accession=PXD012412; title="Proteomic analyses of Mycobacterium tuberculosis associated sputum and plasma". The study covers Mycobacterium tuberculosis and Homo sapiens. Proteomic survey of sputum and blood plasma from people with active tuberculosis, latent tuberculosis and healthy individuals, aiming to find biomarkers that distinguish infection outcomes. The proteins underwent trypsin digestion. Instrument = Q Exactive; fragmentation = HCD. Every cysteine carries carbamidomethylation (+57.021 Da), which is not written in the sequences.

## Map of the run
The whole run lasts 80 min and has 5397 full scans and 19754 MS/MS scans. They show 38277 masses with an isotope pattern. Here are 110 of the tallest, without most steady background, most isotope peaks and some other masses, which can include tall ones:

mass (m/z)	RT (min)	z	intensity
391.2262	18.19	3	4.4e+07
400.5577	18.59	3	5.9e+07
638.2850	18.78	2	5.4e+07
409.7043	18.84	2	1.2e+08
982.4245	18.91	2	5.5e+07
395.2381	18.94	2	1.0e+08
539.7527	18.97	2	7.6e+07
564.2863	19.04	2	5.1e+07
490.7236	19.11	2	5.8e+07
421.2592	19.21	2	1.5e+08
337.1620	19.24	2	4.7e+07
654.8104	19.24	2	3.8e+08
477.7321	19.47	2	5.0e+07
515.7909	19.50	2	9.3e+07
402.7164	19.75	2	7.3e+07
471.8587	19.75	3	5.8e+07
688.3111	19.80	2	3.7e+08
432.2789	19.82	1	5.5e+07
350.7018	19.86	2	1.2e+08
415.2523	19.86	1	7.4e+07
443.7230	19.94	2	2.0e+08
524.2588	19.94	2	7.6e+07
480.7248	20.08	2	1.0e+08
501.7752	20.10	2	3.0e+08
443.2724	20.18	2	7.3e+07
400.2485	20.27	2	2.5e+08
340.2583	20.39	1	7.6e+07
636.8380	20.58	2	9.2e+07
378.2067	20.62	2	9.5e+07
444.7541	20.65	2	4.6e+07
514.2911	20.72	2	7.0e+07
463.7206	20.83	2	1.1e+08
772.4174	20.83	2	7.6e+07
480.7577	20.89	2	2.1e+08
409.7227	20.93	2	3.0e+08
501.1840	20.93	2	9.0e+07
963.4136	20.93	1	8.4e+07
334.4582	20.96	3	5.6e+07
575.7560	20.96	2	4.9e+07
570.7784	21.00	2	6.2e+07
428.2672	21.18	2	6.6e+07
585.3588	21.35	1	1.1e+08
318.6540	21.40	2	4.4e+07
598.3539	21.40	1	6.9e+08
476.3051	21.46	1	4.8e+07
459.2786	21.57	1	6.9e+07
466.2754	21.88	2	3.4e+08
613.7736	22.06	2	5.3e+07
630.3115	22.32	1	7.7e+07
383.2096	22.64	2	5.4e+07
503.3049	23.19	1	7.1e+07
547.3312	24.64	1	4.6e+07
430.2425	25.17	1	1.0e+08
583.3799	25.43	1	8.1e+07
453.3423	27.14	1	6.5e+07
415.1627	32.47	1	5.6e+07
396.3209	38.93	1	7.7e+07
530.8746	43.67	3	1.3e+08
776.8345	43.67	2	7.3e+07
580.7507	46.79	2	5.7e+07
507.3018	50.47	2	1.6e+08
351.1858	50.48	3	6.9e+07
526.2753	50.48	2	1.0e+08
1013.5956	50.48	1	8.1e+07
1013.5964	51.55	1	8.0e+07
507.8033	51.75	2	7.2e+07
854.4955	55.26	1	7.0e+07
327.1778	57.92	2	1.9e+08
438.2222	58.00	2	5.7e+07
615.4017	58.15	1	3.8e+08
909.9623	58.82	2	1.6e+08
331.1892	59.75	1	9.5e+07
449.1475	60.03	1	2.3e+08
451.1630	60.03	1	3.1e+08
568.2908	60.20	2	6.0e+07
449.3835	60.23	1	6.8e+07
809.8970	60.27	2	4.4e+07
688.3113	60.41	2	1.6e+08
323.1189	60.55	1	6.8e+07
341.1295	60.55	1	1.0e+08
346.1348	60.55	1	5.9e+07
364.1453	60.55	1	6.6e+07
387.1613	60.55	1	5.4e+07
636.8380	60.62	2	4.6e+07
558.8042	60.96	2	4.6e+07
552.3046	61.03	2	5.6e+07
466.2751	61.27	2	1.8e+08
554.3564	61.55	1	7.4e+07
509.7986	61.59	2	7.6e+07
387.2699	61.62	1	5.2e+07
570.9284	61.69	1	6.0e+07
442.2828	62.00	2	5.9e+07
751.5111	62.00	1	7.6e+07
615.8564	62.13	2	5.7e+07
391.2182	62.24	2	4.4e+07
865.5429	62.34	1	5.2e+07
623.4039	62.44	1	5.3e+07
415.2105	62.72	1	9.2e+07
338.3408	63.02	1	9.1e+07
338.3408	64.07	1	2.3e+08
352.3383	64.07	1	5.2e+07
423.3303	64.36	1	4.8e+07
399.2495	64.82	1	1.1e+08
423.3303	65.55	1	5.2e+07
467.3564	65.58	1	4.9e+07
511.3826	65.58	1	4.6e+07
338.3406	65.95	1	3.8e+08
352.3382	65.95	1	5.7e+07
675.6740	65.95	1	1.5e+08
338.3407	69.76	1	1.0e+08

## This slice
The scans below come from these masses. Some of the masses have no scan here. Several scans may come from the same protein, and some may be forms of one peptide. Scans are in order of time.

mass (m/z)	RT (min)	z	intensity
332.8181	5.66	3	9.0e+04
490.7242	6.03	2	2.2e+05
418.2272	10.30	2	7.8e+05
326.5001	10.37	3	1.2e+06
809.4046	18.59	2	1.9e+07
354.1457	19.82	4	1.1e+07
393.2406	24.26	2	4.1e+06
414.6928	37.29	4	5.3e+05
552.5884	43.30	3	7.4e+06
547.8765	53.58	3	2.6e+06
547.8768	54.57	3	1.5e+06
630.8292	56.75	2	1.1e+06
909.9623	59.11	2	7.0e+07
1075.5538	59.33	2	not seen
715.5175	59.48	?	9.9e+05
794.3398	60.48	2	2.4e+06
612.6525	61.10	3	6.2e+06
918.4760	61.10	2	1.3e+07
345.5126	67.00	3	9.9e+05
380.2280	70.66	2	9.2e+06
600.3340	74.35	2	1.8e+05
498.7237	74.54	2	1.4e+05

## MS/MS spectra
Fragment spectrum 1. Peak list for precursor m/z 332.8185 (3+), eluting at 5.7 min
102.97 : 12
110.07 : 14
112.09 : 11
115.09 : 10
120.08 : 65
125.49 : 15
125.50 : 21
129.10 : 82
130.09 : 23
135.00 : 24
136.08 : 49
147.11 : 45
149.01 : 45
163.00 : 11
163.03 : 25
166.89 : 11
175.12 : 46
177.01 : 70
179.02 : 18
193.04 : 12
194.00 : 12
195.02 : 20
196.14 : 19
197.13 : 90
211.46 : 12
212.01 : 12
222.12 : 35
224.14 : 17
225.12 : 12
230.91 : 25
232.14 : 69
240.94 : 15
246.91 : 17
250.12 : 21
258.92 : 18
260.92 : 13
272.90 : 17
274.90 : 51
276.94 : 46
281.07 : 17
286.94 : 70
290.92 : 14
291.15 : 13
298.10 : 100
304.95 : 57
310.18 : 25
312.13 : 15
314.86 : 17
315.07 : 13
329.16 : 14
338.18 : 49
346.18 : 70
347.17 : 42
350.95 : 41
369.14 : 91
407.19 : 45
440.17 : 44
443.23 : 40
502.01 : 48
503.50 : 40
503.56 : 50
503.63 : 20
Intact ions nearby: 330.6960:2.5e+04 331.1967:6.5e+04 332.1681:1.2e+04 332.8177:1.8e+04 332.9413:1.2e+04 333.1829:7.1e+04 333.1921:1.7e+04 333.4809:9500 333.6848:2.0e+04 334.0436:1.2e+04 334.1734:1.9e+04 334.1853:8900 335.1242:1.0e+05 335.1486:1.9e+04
Top candidate: CHAANPNGR
How sure: 0.99
Alternative assignments: none in contention
From: Fibrinogen beta chain (FGB, P02675)
Assigned peaks:
* 175.12 = y1
* 232.14 = y2
* 346.18 = y3
* 443.23 = y4
* 222.12 = y4^2
* 298.10 = b2
* 369.14 = b3
* 440.17 = b4
* 329.16 = y3-NH3
* 110.07 = imm. H
* 112.09 = imm. R-NH3

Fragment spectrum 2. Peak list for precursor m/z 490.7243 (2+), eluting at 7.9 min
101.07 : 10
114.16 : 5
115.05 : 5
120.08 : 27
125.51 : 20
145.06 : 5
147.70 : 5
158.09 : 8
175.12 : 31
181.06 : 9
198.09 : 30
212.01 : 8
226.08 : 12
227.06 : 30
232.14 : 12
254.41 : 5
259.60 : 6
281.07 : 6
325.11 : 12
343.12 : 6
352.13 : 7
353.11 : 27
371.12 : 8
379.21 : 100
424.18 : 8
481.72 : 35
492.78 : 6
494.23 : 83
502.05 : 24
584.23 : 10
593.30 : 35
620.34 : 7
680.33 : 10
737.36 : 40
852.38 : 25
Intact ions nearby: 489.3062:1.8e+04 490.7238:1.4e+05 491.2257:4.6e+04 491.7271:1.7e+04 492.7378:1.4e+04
Top candidate: QDGSVDFGR
How sure: 0.99
Alternative assignments: none in contention
From: Fibrinogen beta chain (FGB, P02675)
Assigned peaks:
* 175.12 = y1
* 232.14 = y2
* 379.21 = y3
* 494.23 = y4
* 593.30 = y5
* 737.36 = y7
* 852.38 = y8
* 158.09 = y1-NH3
* 226.08 = b2-H2O
* 227.06 = b2-NH3
* 371.12 = b4-NH3
* 584.23 = b6-H2O
* 101.07 = a1
* 481.72 = parent-H2O^2
* 145.06 = internal-GS
* 120.08 = imm. F

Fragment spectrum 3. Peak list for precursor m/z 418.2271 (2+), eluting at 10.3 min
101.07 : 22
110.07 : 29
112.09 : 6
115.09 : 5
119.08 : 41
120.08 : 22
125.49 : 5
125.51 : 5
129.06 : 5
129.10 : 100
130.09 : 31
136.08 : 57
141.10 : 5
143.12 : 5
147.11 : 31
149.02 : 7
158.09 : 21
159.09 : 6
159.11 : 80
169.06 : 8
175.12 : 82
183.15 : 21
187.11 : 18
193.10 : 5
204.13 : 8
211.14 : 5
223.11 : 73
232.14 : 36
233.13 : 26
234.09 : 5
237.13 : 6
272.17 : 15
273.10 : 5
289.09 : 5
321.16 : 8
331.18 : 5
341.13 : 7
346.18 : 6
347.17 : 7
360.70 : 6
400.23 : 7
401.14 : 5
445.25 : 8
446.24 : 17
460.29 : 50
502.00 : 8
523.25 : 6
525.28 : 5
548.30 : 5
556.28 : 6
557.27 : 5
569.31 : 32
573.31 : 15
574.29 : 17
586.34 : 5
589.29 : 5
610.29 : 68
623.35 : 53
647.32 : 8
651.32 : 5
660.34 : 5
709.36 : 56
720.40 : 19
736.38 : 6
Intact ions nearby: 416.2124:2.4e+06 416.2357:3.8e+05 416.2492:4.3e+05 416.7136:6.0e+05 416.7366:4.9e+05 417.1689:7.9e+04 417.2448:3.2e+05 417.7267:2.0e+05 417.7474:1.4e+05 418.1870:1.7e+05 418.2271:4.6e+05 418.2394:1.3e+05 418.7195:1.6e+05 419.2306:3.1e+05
Top candidate: KPYSSPR at M+1
How sure: 0.25
Alternative assignments: NPYATLR at M+1 [0.25]
The fragments do not clearly separate these candidates.
From: Zinc finger FYVE domain-containing protein 26 (ZFYVE26, Q68DK2), if the peptide is right
Assigned peaks for the first candidate:
* 175.12 = y1
* 272.17 = y2
* 446.24 = y4
* 660.34 = b6
* 158.09 = y1-NH3
* 112.09 = imm. R-NH3
* 136.08 = imm. Y

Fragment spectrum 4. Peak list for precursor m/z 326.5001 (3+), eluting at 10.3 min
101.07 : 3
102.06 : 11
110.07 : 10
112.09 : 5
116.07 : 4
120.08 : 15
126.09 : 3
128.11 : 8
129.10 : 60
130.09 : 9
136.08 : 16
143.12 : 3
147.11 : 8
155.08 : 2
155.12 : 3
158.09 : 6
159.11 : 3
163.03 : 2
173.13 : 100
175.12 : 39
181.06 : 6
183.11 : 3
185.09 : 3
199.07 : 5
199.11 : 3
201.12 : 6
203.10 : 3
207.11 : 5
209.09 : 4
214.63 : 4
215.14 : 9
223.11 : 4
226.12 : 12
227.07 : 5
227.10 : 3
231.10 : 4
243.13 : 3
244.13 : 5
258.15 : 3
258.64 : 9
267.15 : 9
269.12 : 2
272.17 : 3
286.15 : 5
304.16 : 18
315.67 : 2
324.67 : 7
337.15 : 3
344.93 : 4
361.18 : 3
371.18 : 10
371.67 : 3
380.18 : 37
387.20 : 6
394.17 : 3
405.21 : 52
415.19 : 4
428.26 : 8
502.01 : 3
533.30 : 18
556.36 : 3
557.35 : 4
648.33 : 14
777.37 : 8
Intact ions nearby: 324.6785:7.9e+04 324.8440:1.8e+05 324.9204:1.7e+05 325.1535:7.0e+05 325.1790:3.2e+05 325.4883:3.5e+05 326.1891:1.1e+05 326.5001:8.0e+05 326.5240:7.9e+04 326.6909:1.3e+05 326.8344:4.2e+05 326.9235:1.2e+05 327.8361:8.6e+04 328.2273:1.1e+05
Top candidate: SLEDKTER
How sure: 0.99
Alternative assignments: none in contention
From: Prothrombin (F2, P00734)
Assigned peaks:
* 175.12 = y1
* 304.16 = y2
* 405.21 = y3
* 533.30 = y4
* 267.15 = y4^2
* 648.33 = y5
* 324.67 = y5^2
* 777.37 = y6
* 201.12 = b2
* 158.09 = y1-NH3
* 286.15 = y2-H2O
* 387.20 = y3-H2O
* 258.15 = y4-H2O^2
* 258.64 = y4-NH3^2
* 315.67 = y5-H2O^2
* 380.18 = y6-H2O^2
* 183.11 = b2-H2O
* 173.13 = a2
* 203.10 = internal-TE-CO
* 215.14 = internal-LE-CO
* 231.10 = internal-TE
* 243.13 = internal-LE
* 244.13 = internal-DK
* 102.06 = imm. E
* 112.09 = imm. R-NH3

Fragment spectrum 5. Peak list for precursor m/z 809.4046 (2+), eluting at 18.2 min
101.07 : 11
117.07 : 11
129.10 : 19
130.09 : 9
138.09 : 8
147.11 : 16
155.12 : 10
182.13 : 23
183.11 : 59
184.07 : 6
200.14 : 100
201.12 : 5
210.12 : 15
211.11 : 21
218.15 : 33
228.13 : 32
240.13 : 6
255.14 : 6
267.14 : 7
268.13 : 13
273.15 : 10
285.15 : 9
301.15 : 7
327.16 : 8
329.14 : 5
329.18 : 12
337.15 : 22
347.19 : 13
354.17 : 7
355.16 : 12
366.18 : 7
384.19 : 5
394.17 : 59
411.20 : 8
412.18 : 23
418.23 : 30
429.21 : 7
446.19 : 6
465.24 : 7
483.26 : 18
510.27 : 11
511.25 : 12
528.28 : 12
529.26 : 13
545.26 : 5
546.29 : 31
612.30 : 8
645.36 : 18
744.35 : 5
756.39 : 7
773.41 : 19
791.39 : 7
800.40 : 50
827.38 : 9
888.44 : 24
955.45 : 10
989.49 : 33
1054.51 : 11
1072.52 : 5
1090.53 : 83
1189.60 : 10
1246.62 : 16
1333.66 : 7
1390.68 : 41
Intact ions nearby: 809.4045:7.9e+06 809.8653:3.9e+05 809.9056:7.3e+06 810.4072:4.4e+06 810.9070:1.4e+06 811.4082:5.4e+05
Top candidate: QVGSGVTTDQVQAEAK
How sure: 0.99
Alternative assignments: none in contention
From: Immunoglobulin heavy constant mu (IGHM, P01871) (or a close relative)
Assigned peaks:
* 147.11 = y1
* 218.15 = y2
* 347.19 = y3
* 418.23 = y4
* 546.29 = y5
* 645.36 = y6
* 773.41 = y7
* 888.44 = y8
* 989.49 = y9
* 1090.53 = y10
* 1189.60 = y11
* 1246.62 = y12
* 1333.66 = y13
* 1390.68 = y14
* 228.13 = b2
* 285.15 = b3
* 429.21 = b5
* 528.28 = b6
* 1072.52 = b11
* 129.10 = y1-H2O
* 130.09 = y1-NH3
* 201.12 = y2-NH3
* 329.18 = y3-H2O
* 529.26 = y5-NH3
* 756.39 = y7-NH3
* 210.12 = b2-H2O
* 211.11 = b2-NH3
* 267.14 = b3-H2O
* 268.13 = b3-NH3
* 354.17 = b4-H2O
* 355.16 = b4-NH3
* 411.20 = b5-H2O
* 412.18 = b5-NH3
* 510.27 = b6-H2O
* 511.25 = b6-NH3
* 612.30 = b7-NH3
* 827.38 = b9-H2O
* 955.45 = b10-H2O
* 1054.51 = b11-H2O
* 101.07 = a1
* 200.14 = a2
* 800.40 = parent-H2O^2
* 301.15 = internal-VGSG
* 329.14 = internal-QAE
* 446.19 = internal-TTDQ

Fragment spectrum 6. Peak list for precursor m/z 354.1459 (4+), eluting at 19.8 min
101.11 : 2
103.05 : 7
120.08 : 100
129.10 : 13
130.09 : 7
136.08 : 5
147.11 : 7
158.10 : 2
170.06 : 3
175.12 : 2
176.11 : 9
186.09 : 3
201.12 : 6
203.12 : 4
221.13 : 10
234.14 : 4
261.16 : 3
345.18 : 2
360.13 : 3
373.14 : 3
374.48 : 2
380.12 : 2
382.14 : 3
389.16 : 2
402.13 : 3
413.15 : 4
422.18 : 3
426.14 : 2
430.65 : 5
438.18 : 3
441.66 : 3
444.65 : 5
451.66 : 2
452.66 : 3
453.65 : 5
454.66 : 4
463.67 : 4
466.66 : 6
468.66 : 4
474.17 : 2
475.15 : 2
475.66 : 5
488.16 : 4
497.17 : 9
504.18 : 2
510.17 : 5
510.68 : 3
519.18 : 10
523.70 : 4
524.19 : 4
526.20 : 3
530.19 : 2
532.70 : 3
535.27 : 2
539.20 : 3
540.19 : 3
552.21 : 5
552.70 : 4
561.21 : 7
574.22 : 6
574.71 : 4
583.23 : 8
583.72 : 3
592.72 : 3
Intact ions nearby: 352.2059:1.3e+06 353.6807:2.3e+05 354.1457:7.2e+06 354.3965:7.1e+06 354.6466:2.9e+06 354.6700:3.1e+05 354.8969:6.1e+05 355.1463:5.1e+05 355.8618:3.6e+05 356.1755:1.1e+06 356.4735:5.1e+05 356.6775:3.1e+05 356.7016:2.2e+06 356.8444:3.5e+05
Top candidate: not identified

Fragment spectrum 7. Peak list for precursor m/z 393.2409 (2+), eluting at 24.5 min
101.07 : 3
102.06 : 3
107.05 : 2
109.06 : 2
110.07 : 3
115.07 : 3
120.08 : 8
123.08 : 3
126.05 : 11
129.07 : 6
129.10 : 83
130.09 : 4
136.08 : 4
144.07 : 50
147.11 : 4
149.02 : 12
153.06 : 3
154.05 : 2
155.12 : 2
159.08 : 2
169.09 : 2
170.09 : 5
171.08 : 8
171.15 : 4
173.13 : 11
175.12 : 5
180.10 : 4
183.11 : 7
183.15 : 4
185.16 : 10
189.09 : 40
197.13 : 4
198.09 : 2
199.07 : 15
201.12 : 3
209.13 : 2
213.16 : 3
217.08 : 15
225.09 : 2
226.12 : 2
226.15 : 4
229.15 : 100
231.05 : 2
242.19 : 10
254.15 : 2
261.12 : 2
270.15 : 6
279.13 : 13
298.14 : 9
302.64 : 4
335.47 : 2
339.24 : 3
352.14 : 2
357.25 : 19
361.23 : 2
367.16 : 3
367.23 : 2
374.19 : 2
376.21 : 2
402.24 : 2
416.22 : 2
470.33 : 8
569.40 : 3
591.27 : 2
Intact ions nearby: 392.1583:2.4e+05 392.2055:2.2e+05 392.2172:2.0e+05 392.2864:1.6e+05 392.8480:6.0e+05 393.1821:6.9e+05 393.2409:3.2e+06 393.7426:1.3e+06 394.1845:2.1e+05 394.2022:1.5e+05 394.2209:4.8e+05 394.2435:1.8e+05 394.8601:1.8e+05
Top candidate: DTVIKPL
How sure: 0.95
Alternative assignments: none in contention
From: Alpha-2-macroglobulin (A2M, P01023)
Assigned peaks:
* 229.15 = y2
* 357.25 = y3
* 470.33 = y4
* 569.40 = y5
* 217.08 = b2
* 339.24 = y3-H2O
* 199.07 = b2-H2O
* 298.14 = b3-H2O
* 189.09 = a2

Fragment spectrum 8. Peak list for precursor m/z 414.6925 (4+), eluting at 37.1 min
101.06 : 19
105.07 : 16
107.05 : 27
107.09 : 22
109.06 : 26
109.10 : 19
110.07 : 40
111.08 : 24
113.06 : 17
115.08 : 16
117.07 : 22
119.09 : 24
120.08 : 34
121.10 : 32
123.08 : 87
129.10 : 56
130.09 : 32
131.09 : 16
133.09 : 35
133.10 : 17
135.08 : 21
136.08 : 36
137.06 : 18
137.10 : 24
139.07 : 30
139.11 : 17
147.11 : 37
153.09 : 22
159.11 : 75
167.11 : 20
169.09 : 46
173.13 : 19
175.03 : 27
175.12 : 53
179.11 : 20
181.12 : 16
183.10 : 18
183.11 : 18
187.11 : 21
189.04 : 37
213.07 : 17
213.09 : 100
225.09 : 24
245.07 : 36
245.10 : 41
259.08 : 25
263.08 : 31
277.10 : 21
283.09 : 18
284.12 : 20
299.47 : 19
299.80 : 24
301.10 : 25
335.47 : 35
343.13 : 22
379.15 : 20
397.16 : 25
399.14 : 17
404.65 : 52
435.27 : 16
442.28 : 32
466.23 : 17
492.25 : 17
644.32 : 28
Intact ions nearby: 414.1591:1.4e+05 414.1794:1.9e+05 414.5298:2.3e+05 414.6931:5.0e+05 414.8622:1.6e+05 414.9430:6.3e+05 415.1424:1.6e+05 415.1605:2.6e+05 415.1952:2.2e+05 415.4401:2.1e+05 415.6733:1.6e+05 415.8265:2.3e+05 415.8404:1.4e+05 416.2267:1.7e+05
Top candidate: unidentified

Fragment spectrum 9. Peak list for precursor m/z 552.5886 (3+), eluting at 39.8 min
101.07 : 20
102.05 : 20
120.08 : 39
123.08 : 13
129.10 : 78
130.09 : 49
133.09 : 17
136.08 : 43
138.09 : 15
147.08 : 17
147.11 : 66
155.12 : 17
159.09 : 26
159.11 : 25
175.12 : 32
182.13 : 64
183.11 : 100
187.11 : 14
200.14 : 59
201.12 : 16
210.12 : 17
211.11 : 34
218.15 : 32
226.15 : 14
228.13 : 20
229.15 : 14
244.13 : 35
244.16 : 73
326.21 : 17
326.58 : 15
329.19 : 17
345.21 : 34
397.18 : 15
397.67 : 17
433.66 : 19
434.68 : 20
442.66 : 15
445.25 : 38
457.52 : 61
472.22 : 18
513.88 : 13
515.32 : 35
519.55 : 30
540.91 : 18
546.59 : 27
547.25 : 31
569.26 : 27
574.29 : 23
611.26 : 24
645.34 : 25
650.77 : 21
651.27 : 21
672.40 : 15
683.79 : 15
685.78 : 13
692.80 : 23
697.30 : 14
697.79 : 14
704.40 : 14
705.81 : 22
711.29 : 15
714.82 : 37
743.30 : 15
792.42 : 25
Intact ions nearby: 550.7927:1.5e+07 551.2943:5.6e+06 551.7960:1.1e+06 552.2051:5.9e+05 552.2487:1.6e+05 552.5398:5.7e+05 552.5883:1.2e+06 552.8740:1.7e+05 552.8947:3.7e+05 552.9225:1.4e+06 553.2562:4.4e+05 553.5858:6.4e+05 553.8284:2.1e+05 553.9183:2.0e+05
Top candidate: QVGSGVTTDQVQAEAK plus a calcium ion in place of two protons (+37.947 Da), site not determined
How sure: 0.30
Alternative assignments: none in contention
From: Immunoglobulin heavy constant mu (IGHM, P01871) (or a close relative), if the peptide is right
Assigned peaks:
* 147.11 = y1
* 218.15 = y2
* 714.82 = y14^2
* 228.13 = b2
* 129.10 = y1-H2O
* 130.09 = y1-NH3
* 201.12 = y2-NH3
* 397.18 = y7-H2O^2
* 397.67 = y7-NH3^2
* 705.81 = y14-H2O^2
* 210.12 = b2-H2O
* 211.11 = b2-NH3
* 101.07 = a1
* 200.14 = a2
* 546.59 = parent-H2O^3
* 244.13 = internal-VGS

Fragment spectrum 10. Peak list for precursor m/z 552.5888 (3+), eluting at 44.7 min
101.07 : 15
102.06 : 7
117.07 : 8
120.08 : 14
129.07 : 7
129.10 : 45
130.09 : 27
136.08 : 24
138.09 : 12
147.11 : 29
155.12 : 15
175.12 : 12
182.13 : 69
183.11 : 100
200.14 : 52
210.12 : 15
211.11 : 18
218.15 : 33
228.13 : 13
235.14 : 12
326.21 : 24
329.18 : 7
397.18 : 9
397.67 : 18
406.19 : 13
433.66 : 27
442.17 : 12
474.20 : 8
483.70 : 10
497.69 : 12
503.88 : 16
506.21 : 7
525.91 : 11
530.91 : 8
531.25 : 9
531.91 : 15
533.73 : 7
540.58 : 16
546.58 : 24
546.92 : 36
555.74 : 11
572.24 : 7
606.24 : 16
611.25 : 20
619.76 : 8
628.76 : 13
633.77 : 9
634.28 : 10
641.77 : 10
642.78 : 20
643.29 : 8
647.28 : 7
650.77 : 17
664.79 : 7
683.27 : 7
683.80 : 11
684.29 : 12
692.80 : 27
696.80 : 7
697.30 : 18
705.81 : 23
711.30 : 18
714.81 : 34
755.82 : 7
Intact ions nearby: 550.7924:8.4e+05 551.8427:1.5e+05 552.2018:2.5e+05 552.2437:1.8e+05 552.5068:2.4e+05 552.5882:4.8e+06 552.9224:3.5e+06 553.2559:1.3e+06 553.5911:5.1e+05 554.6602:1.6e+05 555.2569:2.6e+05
Top candidate: QVGSGVTTDQVQAEAK with a calcium ion in place of two protons (+37.947 Da); the site is not settled
How sure: 0.40
Alternative assignments: none in contention
From: Immunoglobulin heavy constant mu (IGHM, P01871) (or a close relative), if the peptide is right
Assigned peaks:
* 147.11 = y1
* 218.15 = y2
* 642.78 = y12^2
* 714.81 = y14^2
* 228.13 = b2
* 129.10 = y1-H2O
* 130.09 = y1-NH3
* 329.18 = y3-H2O
* 555.74 = y10-H2O^2
* 634.28 = y12-NH3^2
* 705.81 = y14-H2O^2
* 210.12 = b2-H2O
* 211.11 = b2-NH3
* 101.07 = a1
* 200.14 = a2
* 546.58 = parent-H2O^3
* 546.92 = parent-NH3^3
* 102.06 = imm. E

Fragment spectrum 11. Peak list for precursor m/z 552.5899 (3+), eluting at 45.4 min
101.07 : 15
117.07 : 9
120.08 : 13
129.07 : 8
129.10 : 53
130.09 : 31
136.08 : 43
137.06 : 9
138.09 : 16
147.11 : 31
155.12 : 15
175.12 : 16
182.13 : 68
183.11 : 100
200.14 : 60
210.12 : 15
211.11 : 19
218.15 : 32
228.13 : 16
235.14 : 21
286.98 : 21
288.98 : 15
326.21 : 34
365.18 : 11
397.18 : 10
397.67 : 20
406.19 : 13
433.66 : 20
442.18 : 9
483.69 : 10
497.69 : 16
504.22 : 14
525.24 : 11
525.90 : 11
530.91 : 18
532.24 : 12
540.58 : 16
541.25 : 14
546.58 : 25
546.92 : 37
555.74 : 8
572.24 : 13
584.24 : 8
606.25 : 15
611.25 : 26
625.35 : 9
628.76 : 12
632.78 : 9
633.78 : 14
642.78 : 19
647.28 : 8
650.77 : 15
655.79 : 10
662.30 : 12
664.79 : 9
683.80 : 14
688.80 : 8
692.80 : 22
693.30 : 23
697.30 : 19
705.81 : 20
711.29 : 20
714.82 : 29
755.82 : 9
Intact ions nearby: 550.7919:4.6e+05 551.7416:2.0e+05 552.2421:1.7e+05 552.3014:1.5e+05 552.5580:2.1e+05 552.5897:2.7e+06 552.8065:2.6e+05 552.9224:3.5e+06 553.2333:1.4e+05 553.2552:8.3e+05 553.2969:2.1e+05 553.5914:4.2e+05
Top candidate: unassigned

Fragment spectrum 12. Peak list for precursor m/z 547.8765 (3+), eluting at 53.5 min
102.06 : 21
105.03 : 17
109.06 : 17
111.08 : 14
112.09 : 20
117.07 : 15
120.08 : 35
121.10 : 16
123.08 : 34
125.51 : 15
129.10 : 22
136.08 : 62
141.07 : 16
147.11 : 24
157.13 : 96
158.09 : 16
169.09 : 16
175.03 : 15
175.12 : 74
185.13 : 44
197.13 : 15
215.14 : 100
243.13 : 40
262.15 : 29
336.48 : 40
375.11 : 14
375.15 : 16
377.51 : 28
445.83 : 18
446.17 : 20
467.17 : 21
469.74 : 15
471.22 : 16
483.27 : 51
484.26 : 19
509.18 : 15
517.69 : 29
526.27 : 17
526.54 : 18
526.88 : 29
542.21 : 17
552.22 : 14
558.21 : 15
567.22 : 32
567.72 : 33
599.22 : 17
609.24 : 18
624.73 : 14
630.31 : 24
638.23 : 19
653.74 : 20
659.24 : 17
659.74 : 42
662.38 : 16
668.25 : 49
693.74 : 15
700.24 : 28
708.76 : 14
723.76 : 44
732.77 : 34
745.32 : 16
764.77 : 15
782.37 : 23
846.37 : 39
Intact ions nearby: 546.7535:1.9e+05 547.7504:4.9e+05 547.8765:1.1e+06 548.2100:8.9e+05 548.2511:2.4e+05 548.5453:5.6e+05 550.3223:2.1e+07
Top candidate: none found

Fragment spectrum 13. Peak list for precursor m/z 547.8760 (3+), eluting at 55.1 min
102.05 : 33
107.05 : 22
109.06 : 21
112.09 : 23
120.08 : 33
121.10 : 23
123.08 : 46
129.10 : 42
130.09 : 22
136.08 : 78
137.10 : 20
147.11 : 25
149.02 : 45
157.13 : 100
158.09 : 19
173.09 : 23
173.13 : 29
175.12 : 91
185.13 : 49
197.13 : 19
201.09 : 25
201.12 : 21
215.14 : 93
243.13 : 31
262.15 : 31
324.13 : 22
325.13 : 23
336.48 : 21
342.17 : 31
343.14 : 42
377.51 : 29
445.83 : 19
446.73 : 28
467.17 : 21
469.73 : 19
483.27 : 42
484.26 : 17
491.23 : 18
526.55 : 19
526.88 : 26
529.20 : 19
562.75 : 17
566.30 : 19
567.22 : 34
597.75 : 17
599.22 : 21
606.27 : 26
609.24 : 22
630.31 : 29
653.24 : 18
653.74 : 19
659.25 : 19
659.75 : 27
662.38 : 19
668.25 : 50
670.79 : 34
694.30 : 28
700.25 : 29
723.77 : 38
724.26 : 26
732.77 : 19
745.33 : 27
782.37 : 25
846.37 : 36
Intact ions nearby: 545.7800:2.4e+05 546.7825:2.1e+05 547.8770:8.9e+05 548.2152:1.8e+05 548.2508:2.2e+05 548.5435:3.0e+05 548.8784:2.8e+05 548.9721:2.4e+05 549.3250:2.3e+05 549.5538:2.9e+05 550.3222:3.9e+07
Top candidate: no peptide assigned

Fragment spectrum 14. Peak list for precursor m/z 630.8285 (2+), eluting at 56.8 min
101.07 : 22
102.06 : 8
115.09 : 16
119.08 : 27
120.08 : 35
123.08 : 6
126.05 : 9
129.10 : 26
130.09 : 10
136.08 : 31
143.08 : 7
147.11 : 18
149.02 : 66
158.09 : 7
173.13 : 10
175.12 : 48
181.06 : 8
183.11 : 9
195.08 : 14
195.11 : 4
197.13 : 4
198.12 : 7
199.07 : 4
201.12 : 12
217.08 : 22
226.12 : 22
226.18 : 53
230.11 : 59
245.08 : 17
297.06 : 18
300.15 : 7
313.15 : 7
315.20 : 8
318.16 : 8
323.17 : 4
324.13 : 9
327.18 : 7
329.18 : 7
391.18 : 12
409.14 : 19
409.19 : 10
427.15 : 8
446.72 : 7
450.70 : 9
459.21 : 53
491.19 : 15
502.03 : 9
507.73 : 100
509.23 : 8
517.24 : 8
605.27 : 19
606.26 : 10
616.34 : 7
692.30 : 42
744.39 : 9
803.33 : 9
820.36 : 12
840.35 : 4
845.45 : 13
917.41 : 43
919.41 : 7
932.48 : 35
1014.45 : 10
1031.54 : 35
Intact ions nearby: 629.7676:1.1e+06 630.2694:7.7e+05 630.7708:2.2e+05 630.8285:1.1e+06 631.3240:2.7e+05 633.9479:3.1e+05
Top candidate: TQVSTQAEQLR
How sure: 0.99
Alternative assignments: none in contention
From: Apolipoprotein A-IV (APOA4, P06727)
Assigned peaks:
* 175.12 = y1
* 616.34 = y5
* 744.39 = y6
* 845.45 = y7
* 932.48 = y8
* 1031.54 = y9
* 230.11 = b2
* 329.18 = b3
* 158.09 = y1-NH3
* 101.07 = imm. Q
* 102.06 = imm. E

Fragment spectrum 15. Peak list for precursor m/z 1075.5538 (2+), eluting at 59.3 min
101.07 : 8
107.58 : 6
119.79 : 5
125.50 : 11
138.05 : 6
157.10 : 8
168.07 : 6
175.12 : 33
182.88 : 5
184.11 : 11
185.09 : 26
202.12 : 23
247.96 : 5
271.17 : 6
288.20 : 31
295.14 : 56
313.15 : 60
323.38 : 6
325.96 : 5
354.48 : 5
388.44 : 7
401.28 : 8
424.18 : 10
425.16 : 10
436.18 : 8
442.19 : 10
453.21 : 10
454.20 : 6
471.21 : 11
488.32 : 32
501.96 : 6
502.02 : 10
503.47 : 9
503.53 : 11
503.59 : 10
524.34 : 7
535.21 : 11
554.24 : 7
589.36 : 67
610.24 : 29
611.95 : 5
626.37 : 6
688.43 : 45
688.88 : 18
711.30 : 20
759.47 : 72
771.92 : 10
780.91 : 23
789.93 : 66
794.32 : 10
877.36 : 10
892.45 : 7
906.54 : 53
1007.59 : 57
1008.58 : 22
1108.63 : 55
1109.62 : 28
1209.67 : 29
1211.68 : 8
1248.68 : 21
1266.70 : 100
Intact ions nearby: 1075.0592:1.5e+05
Top candidate: ASRQEPSQGTTTFAVTSILR
How sure: 0.90
Alternative assignments: none in contention
From: Immunoglobulin heavy constant alpha 1 (IGHA1, P01876)
Assigned peaks:
* 175.12 = y1
* 288.20 = y2
* 401.28 = y3
* 488.32 = y4
* 589.36 = y5
* 688.43 = y6
* 759.47 = y7
* 906.54 = y8
* 1007.59 = y9
* 1108.63 = y10
* 1209.67 = y11
* 1266.70 = y12
* 789.93 = y15^2
* 271.17 = y2-NH3
* 1248.68 = y12-H2O
* 688.88 = y13-H2O^2
* 780.91 = y15-H2O^2
* 157.10 = internal-PS-CO
* 185.09 = internal-PS
* 295.14 = internal-PSQ-H2O
* 313.15 = internal-PSQ
* 442.19 = internal-QEPS
* 101.07 = imm. Q

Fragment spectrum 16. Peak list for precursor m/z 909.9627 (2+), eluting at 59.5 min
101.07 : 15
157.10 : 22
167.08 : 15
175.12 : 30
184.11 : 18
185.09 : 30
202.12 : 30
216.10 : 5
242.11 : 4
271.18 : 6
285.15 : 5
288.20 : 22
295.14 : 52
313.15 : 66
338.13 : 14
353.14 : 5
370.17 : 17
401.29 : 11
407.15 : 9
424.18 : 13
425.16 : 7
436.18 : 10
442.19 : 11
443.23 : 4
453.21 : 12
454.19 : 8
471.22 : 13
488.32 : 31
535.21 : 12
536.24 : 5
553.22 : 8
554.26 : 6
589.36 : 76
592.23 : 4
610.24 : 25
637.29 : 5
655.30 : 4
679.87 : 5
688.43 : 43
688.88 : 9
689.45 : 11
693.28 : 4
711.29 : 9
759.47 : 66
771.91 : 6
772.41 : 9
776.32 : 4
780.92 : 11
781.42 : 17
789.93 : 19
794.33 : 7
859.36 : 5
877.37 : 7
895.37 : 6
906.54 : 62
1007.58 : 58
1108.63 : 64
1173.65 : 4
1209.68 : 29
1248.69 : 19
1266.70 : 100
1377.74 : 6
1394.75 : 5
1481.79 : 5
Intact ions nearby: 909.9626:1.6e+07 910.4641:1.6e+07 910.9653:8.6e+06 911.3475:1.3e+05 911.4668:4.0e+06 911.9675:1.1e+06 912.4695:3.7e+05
Compared with scan 15, the neutral mass is about 331.18 Da lighter. Shared peaks include scan 15's y6, y7, y8, y9, y10, y11, y12 and y15^2.
Top candidate: (-17.03)-QEPSQGTTTFAVTSILR
How sure: 0.99
Alternative assignments: none in contention
From: Immunoglobulin heavy constant alpha 1 (IGHA1, P01876)
Assigned peaks:
* 175.12 = y1
* 288.20 = y2
* 401.29 = y3
* 488.32 = y4
* 589.36 = y5
* 688.43 = y6
* 759.47 = y7
* 906.54 = y8
* 1007.58 = y9
* 1108.63 = y10
* 1209.68 = y11
* 1266.70 = y12
* 1394.75 = y13
* 1481.79 = y14
* 789.93 = y15^2
* 338.13 = b3
* 425.16 = b4
* 553.22 = b5
* 610.24 = b6
* 711.29 = b7
* 271.18 = y2-NH3
* 1248.69 = y12-H2O
* 1377.74 = y13-NH3
* 688.88 = y13-H2O^2
* 780.92 = y15-H2O^2
* 781.42 = y15-NH3^2
* 407.15 = b4-H2O
* 535.21 = b5-H2O
* 592.23 = b6-H2O
* 693.28 = b7-H2O
* 794.33 = b8-H2O
* 895.37 = b9-H2O
* 157.10 = internal-PS-CO
* 167.08 = internal-PS-H2O
* 185.09 = internal-PS
* 216.10 = internal-SQ
* 295.14 = internal-PSQ-H2O
* 313.15 = internal-PSQ
* 370.17 = internal-PSQG
* 442.19 = internal-EPSQ
* 471.22 = internal-PSQGT
* 101.07 = imm. Q

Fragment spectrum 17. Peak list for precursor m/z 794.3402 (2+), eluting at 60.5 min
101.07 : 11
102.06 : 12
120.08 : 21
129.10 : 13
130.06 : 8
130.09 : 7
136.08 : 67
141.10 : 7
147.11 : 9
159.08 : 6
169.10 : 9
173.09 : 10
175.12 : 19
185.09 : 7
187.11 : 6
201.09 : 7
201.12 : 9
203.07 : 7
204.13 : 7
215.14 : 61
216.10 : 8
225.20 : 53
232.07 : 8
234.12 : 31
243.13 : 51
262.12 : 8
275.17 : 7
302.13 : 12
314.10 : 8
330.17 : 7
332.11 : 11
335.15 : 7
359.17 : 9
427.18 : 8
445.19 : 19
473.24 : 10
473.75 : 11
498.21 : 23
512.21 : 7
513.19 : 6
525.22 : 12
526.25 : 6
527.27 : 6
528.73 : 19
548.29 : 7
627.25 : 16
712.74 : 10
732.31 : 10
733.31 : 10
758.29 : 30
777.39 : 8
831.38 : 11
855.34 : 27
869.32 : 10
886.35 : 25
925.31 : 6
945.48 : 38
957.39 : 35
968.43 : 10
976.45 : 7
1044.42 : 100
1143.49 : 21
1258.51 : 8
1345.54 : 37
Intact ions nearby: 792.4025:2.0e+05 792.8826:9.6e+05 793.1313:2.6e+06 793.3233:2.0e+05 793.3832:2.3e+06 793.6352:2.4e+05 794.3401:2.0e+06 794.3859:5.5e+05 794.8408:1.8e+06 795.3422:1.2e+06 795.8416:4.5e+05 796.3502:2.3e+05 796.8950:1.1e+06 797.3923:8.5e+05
Top candidate: LESDVSAQMEYCR
How sure: 0.99
Alternative assignments: none in contention
From: Fibrinogen beta chain (FGB, P02675)
Assigned peaks:
* 175.12 = y1
* 335.15 = y2
* 498.21 = y3
* 627.25 = y4
* 758.29 = y5
* 886.35 = y6
* 957.39 = y7
* 1044.42 = y8
* 1143.49 = y9
* 1258.51 = y10
* 1345.54 = y11
* 243.13 = b2
* 330.17 = b3
* 445.19 = b4
* 869.32 = y6-NH3
* 427.18 = b4-H2O
* 526.25 = b5-H2O
* 215.14 = a2
* 159.08 = internal-SA
* 169.10 = internal-VS-H2O
* 187.11 = internal-VS
* 203.07 = internal-SD
* 302.13 = internal-SDV
* 314.10 = internal-ESD-H2O
* 332.11 = internal-ESD
* 101.07 = imm. Q
* 102.06 = imm. E
* 136.08 = imm. Y
Looks chimeric with: NFPPSQDASGDLYTTSSQLTLPATQCLAGK, 4+, precursor 792.88. Ions: y1 147.11, y2 204.13, b2 262.12, y3 275.17, b3 359.17, y5 548.29, y7 777.39, y9 945.48

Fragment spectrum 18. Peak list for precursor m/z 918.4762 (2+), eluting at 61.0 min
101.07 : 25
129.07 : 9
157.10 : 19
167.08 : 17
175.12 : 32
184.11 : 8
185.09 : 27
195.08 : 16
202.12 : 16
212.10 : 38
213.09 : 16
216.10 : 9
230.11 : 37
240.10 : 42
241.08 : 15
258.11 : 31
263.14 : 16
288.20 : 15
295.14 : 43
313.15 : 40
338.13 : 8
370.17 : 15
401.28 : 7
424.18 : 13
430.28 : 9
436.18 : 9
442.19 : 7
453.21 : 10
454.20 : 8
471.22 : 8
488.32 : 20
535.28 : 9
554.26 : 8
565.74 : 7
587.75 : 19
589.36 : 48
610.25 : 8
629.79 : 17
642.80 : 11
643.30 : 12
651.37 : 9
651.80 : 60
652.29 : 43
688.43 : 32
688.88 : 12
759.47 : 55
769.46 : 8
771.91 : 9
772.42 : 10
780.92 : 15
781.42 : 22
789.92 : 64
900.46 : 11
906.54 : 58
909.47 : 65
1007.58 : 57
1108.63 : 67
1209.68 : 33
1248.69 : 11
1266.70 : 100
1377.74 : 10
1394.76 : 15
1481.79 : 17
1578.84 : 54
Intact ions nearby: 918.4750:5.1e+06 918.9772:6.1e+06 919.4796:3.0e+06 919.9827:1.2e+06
Compared with scan 16, the neutral mass is about 17.03 Da heavier. The peaks in common include that scan's y8, y9, y10, y11, y12, y13, y14 and y15^2. Moved by the same mass: scan 16's b4 to 442.19.
Top candidate: QEPSQGTTTFAVTSILR
How sure: 0.99
Alternative assignments: none in contention
From: Immunoglobulin heavy constant alpha 1 (IGHA1, P01876)
Assigned peaks:
* 175.12 = y1
* 288.20 = y2
* 401.28 = y3
* 488.32 = y4
* 589.36 = y5
* 688.43 = y6
* 759.47 = y7
* 906.54 = y8
* 1007.58 = y9
* 1108.63 = y10
* 1209.68 = y11
* 1266.70 = y12
* 1394.76 = y13
* 1481.79 = y14
* 1578.84 = y15
* 789.92 = y15^2
* 258.11 = b2
* 442.19 = b4
* 1248.69 = y12-H2O
* 1377.74 = y13-NH3
* 688.88 = y13-H2O^2
* 780.92 = y15-H2O^2
* 781.42 = y15-NH3^2
* 240.10 = b2-H2O
* 241.08 = b2-NH3
* 338.13 = b3-NH3
* 424.18 = b4-H2O
* 610.25 = b6-NH3
* 101.07 = a1
* 230.11 = a2
* 909.47 = parent-H2O^2
* 157.10 = internal-PS-CO
* 167.08 = internal-PS-H2O
* 185.09 = internal-PS
* 216.10 = internal-SQ
* 295.14 = internal-PSQ-H2O
* 313.15 = internal-PSQ
* 370.17 = internal-PSQG
* 471.22 = internal-PSQGT

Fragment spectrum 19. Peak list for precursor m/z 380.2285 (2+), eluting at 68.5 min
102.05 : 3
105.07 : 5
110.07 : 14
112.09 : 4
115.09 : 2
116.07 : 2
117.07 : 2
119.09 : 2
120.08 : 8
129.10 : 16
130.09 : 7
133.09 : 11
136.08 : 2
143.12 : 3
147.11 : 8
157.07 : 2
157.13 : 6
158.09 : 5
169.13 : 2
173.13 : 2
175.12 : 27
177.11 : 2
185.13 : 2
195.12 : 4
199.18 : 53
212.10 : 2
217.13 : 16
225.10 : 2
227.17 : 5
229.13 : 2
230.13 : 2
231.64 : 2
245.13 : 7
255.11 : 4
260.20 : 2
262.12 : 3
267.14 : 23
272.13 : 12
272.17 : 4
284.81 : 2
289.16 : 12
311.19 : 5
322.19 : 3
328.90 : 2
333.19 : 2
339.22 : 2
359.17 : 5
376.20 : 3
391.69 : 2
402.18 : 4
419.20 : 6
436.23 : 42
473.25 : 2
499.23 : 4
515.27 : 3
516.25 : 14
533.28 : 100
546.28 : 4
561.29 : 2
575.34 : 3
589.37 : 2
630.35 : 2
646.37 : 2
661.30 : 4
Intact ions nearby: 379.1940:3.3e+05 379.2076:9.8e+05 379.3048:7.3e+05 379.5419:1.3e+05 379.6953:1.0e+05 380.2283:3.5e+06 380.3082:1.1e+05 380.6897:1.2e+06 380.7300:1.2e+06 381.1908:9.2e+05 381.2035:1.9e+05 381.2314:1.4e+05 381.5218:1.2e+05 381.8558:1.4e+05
Top candidate: IAVGPFR
How sure: 0.45
Alternative assignments: none in contention
From: HEAT repeat-containing protein 4 (HEATR4, Q86WZ0), if the peptide is right
Assigned peaks:
* 175.12 = y1
* 322.19 = y2
* 646.37 = y6
* 185.13 = b2
* 158.09 = y1-NH3
* 157.13 = a2
* 112.09 = imm. R-NH3
* 120.08 = imm. F

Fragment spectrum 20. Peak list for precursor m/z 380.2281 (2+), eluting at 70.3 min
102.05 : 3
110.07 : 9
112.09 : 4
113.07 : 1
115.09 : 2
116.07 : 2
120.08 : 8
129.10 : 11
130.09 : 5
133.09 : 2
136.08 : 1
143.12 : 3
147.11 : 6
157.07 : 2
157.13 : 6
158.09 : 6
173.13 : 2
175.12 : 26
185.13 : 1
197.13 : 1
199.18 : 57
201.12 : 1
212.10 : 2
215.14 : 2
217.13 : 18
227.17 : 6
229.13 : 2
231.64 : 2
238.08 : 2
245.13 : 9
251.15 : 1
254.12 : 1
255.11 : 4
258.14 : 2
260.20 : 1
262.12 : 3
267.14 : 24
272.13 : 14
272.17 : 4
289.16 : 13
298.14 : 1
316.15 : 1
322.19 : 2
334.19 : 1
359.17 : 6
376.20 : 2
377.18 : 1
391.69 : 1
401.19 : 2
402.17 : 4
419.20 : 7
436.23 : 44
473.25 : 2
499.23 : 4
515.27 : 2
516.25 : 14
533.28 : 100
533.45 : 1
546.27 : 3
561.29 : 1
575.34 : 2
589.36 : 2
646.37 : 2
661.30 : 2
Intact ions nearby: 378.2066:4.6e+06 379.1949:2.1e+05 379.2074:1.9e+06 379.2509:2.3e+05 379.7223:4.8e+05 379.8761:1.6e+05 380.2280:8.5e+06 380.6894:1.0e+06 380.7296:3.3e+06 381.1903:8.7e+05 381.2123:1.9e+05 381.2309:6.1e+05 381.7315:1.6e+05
Top candidate: IAVGPFR
How sure: 0.25
Alternative assignments: none in contention
From: HEAT repeat-containing protein 4 (HEATR4, Q86WZ0), if the peptide is right
Assigned peaks:
* 175.12 = y1
* 322.19 = y2
* 646.37 = y6
* 185.13 = b2
* 158.09 = y1-NH3
* 157.13 = a2
* 112.09 = imm. R-NH3
* 120.08 = imm. F

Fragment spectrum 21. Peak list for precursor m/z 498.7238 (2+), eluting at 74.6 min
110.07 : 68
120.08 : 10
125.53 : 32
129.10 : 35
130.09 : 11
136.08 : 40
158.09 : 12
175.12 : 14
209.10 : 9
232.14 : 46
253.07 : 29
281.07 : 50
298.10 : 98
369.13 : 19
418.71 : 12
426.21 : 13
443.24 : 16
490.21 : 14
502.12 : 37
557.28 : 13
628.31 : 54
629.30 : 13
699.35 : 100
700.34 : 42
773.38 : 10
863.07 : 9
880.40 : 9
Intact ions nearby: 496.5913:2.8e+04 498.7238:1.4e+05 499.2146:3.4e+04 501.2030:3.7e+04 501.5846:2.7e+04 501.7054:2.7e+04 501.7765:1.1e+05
Same neutral mass as scan 1, in a different charge state, but 69 min later. The peaks in common include scan 1's b2, b3, y1, y2 and y4.
Top candidate: CHAANPNGR
How sure: 0.99
Alternative assignments: none in contention
From: Fibrinogen beta chain (FGB, P02675)
Assigned peaks:
* 175.12 = y1
* 232.14 = y2
* 443.24 = y4
* 557.28 = y5
* 628.31 = y6
* 699.35 = y7
* 418.71 = y8^2
* 298.10 = b2
* 369.13 = b3
* 158.09 = y1-NH3
* 426.21 = y4-NH3
* 490.21 = parent-NH3^2
* 209.10 = internal-HA
* 110.07 = imm. H

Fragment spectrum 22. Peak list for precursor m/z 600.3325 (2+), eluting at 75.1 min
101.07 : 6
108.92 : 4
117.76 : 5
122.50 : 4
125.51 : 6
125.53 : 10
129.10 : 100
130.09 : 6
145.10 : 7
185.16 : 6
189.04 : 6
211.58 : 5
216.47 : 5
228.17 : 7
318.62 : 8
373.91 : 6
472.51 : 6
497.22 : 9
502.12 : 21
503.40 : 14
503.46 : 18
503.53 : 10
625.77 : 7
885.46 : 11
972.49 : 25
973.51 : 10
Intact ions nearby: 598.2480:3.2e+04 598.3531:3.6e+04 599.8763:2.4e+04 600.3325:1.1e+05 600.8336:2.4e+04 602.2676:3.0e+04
Top candidate: KVTGYIVEYK
How sure: 0.55
Alternative assignments: none in contention
From: Titin (TTN, Q8WZ42), if the peptide is right
Assigned peaks:
* 972.49 = y8
* 228.17 = b2
* 129.10 = y1-H2O
* 130.09 = y1-NH3

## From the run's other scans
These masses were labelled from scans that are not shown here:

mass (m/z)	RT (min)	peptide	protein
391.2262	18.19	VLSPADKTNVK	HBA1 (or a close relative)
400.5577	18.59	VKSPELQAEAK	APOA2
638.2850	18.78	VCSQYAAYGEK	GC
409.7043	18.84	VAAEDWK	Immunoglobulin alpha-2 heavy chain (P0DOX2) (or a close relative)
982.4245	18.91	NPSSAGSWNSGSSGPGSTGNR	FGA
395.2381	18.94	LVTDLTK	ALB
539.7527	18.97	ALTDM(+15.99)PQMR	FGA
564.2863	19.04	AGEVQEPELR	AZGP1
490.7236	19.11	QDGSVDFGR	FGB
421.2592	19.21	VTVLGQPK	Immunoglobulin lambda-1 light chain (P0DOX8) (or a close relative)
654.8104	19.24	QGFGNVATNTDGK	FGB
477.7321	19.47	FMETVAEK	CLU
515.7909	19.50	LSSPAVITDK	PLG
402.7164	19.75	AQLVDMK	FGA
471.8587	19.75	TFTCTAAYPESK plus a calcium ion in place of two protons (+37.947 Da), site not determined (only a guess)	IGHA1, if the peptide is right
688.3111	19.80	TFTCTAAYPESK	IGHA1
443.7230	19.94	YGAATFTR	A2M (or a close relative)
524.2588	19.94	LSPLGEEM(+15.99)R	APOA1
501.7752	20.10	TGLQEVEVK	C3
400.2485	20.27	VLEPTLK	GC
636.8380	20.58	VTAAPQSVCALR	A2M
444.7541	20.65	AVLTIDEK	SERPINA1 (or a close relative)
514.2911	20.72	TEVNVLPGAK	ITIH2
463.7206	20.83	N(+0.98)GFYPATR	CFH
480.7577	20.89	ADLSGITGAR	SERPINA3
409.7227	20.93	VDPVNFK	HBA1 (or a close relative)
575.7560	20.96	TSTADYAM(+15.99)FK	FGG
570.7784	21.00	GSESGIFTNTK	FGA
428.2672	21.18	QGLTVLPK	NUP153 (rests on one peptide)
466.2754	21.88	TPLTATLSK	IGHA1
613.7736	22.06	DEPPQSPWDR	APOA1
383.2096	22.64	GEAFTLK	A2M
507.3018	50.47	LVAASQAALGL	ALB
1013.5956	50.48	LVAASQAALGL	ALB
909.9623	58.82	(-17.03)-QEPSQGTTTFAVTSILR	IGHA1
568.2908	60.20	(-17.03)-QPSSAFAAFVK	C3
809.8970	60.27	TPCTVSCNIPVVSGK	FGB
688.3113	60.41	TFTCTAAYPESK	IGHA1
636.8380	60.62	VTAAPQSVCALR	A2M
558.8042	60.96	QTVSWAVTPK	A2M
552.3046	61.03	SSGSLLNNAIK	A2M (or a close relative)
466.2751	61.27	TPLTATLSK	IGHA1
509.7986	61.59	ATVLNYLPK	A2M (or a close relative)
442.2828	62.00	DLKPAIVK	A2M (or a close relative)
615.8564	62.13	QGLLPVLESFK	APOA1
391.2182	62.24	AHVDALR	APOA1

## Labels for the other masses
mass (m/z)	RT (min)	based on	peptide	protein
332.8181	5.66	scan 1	CHAANPNGR	FGB
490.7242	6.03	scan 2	QDGSVDFGR	FGB
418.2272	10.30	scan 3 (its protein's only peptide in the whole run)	KPYSSPR at M+1 (only a guess)	ZFYVE26, if the peptide is right (rests on one peptide)
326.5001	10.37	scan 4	SLEDKTER	F2
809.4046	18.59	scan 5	QVGSGVTTDQVQAEAK	IGHM (or a close relative)
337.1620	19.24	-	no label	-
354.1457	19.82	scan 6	no label	-
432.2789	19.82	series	probably a PEG-type polymer or detergent, one of a series 44.026 Da apart in neutral mass	-
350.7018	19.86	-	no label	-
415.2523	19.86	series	probably a PEG-type polymer or detergent, one of a series 44.026 Da apart in neutral mass	-
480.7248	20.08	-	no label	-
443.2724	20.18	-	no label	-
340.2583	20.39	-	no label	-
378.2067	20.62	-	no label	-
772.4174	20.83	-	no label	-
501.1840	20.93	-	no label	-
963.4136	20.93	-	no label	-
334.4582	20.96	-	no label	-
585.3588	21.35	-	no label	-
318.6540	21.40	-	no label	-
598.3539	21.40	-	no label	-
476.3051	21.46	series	probably a PEG-type polymer or detergent, one of a series 44.026 Da apart in neutral mass	-
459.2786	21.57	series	probably a PEG-type polymer or detergent, one of a series 44.026 Da apart in neutral mass	-
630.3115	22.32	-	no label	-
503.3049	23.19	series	probably a PEG-type polymer or detergent, one of a series 44.026 Da apart in neutral mass	-
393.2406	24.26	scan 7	DTVIKPL	A2M
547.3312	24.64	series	probably a PEG-type polymer or detergent, one of a series 44.026 Da apart in neutral mass	-
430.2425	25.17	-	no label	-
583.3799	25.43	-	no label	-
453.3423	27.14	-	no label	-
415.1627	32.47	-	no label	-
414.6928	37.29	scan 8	no label	-
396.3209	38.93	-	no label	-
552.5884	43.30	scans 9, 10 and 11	QVGSGVTTDQVQAEAK and a calcium ion in place of two protons (+37.947 Da), position not fixed by the fragments (only a guess)	IGHM (or a close relative), if the peptide is right
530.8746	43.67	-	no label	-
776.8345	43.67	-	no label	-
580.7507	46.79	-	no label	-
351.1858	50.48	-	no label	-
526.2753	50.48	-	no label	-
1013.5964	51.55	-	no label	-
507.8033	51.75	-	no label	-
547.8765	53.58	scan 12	no label	-
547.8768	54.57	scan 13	no label	-
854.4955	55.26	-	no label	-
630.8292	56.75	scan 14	TQVSTQAEQLR	APOA4
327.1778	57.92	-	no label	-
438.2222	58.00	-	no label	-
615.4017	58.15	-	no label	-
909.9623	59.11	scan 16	(-17.03)-QEPSQGTTTFAVTSILR	IGHA1
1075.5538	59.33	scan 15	ASRQEPSQGTTTFAVTSILR	IGHA1
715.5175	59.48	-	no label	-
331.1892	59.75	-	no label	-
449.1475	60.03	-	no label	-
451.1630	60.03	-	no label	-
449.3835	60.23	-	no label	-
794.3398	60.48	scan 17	LESDVSAQMEYCR	FGB
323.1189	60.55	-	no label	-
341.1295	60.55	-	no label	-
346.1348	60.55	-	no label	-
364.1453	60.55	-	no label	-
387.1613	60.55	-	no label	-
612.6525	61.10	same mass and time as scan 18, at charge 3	QEPSQGTTTFAVTSILR	IGHA1
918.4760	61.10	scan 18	QEPSQGTTTFAVTSILR	IGHA1
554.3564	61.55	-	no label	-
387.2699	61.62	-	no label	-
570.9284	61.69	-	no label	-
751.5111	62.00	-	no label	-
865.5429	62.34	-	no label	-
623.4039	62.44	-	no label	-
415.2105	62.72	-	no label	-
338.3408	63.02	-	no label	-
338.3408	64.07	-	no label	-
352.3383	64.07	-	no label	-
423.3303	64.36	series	probably a PEG-type polymer or detergent, one of a series 44.026 Da apart in neutral mass	-
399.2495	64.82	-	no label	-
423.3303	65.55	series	probably a PEG-type polymer or detergent, one of a series 44.026 Da apart in neutral mass	-
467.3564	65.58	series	probably a PEG-type polymer or detergent, one of a series 44.026 Da apart in neutral mass	-
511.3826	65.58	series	probably a PEG-type polymer or detergent, one of a series 44.026 Da apart in neutral mass	-
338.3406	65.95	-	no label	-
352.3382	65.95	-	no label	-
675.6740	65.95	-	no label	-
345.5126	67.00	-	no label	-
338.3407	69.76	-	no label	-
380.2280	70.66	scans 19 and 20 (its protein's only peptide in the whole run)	IAVGPFR (only a guess)	HEATR4, if the peptide is right (rests on one peptide)
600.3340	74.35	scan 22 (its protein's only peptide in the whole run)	KVTGYIVEYK (uncertain)	TTN, if the peptide is right (rests on one peptide)
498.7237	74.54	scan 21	CHAANPNGR	FGB

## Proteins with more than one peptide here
- Scans 1, 2, 17 and 21: 3 peptides of Fibrinogen beta chain (FGB, P02675). These scans cover residues 212-224, 286-294 and 437-445 of its 491 residues.
- Scans 15, 16 and 18: 2 peptides of Immunoglobulin heavy constant alpha 1 (IGHA1, P01876). These scans cover residues 280-299 of its 398 residues.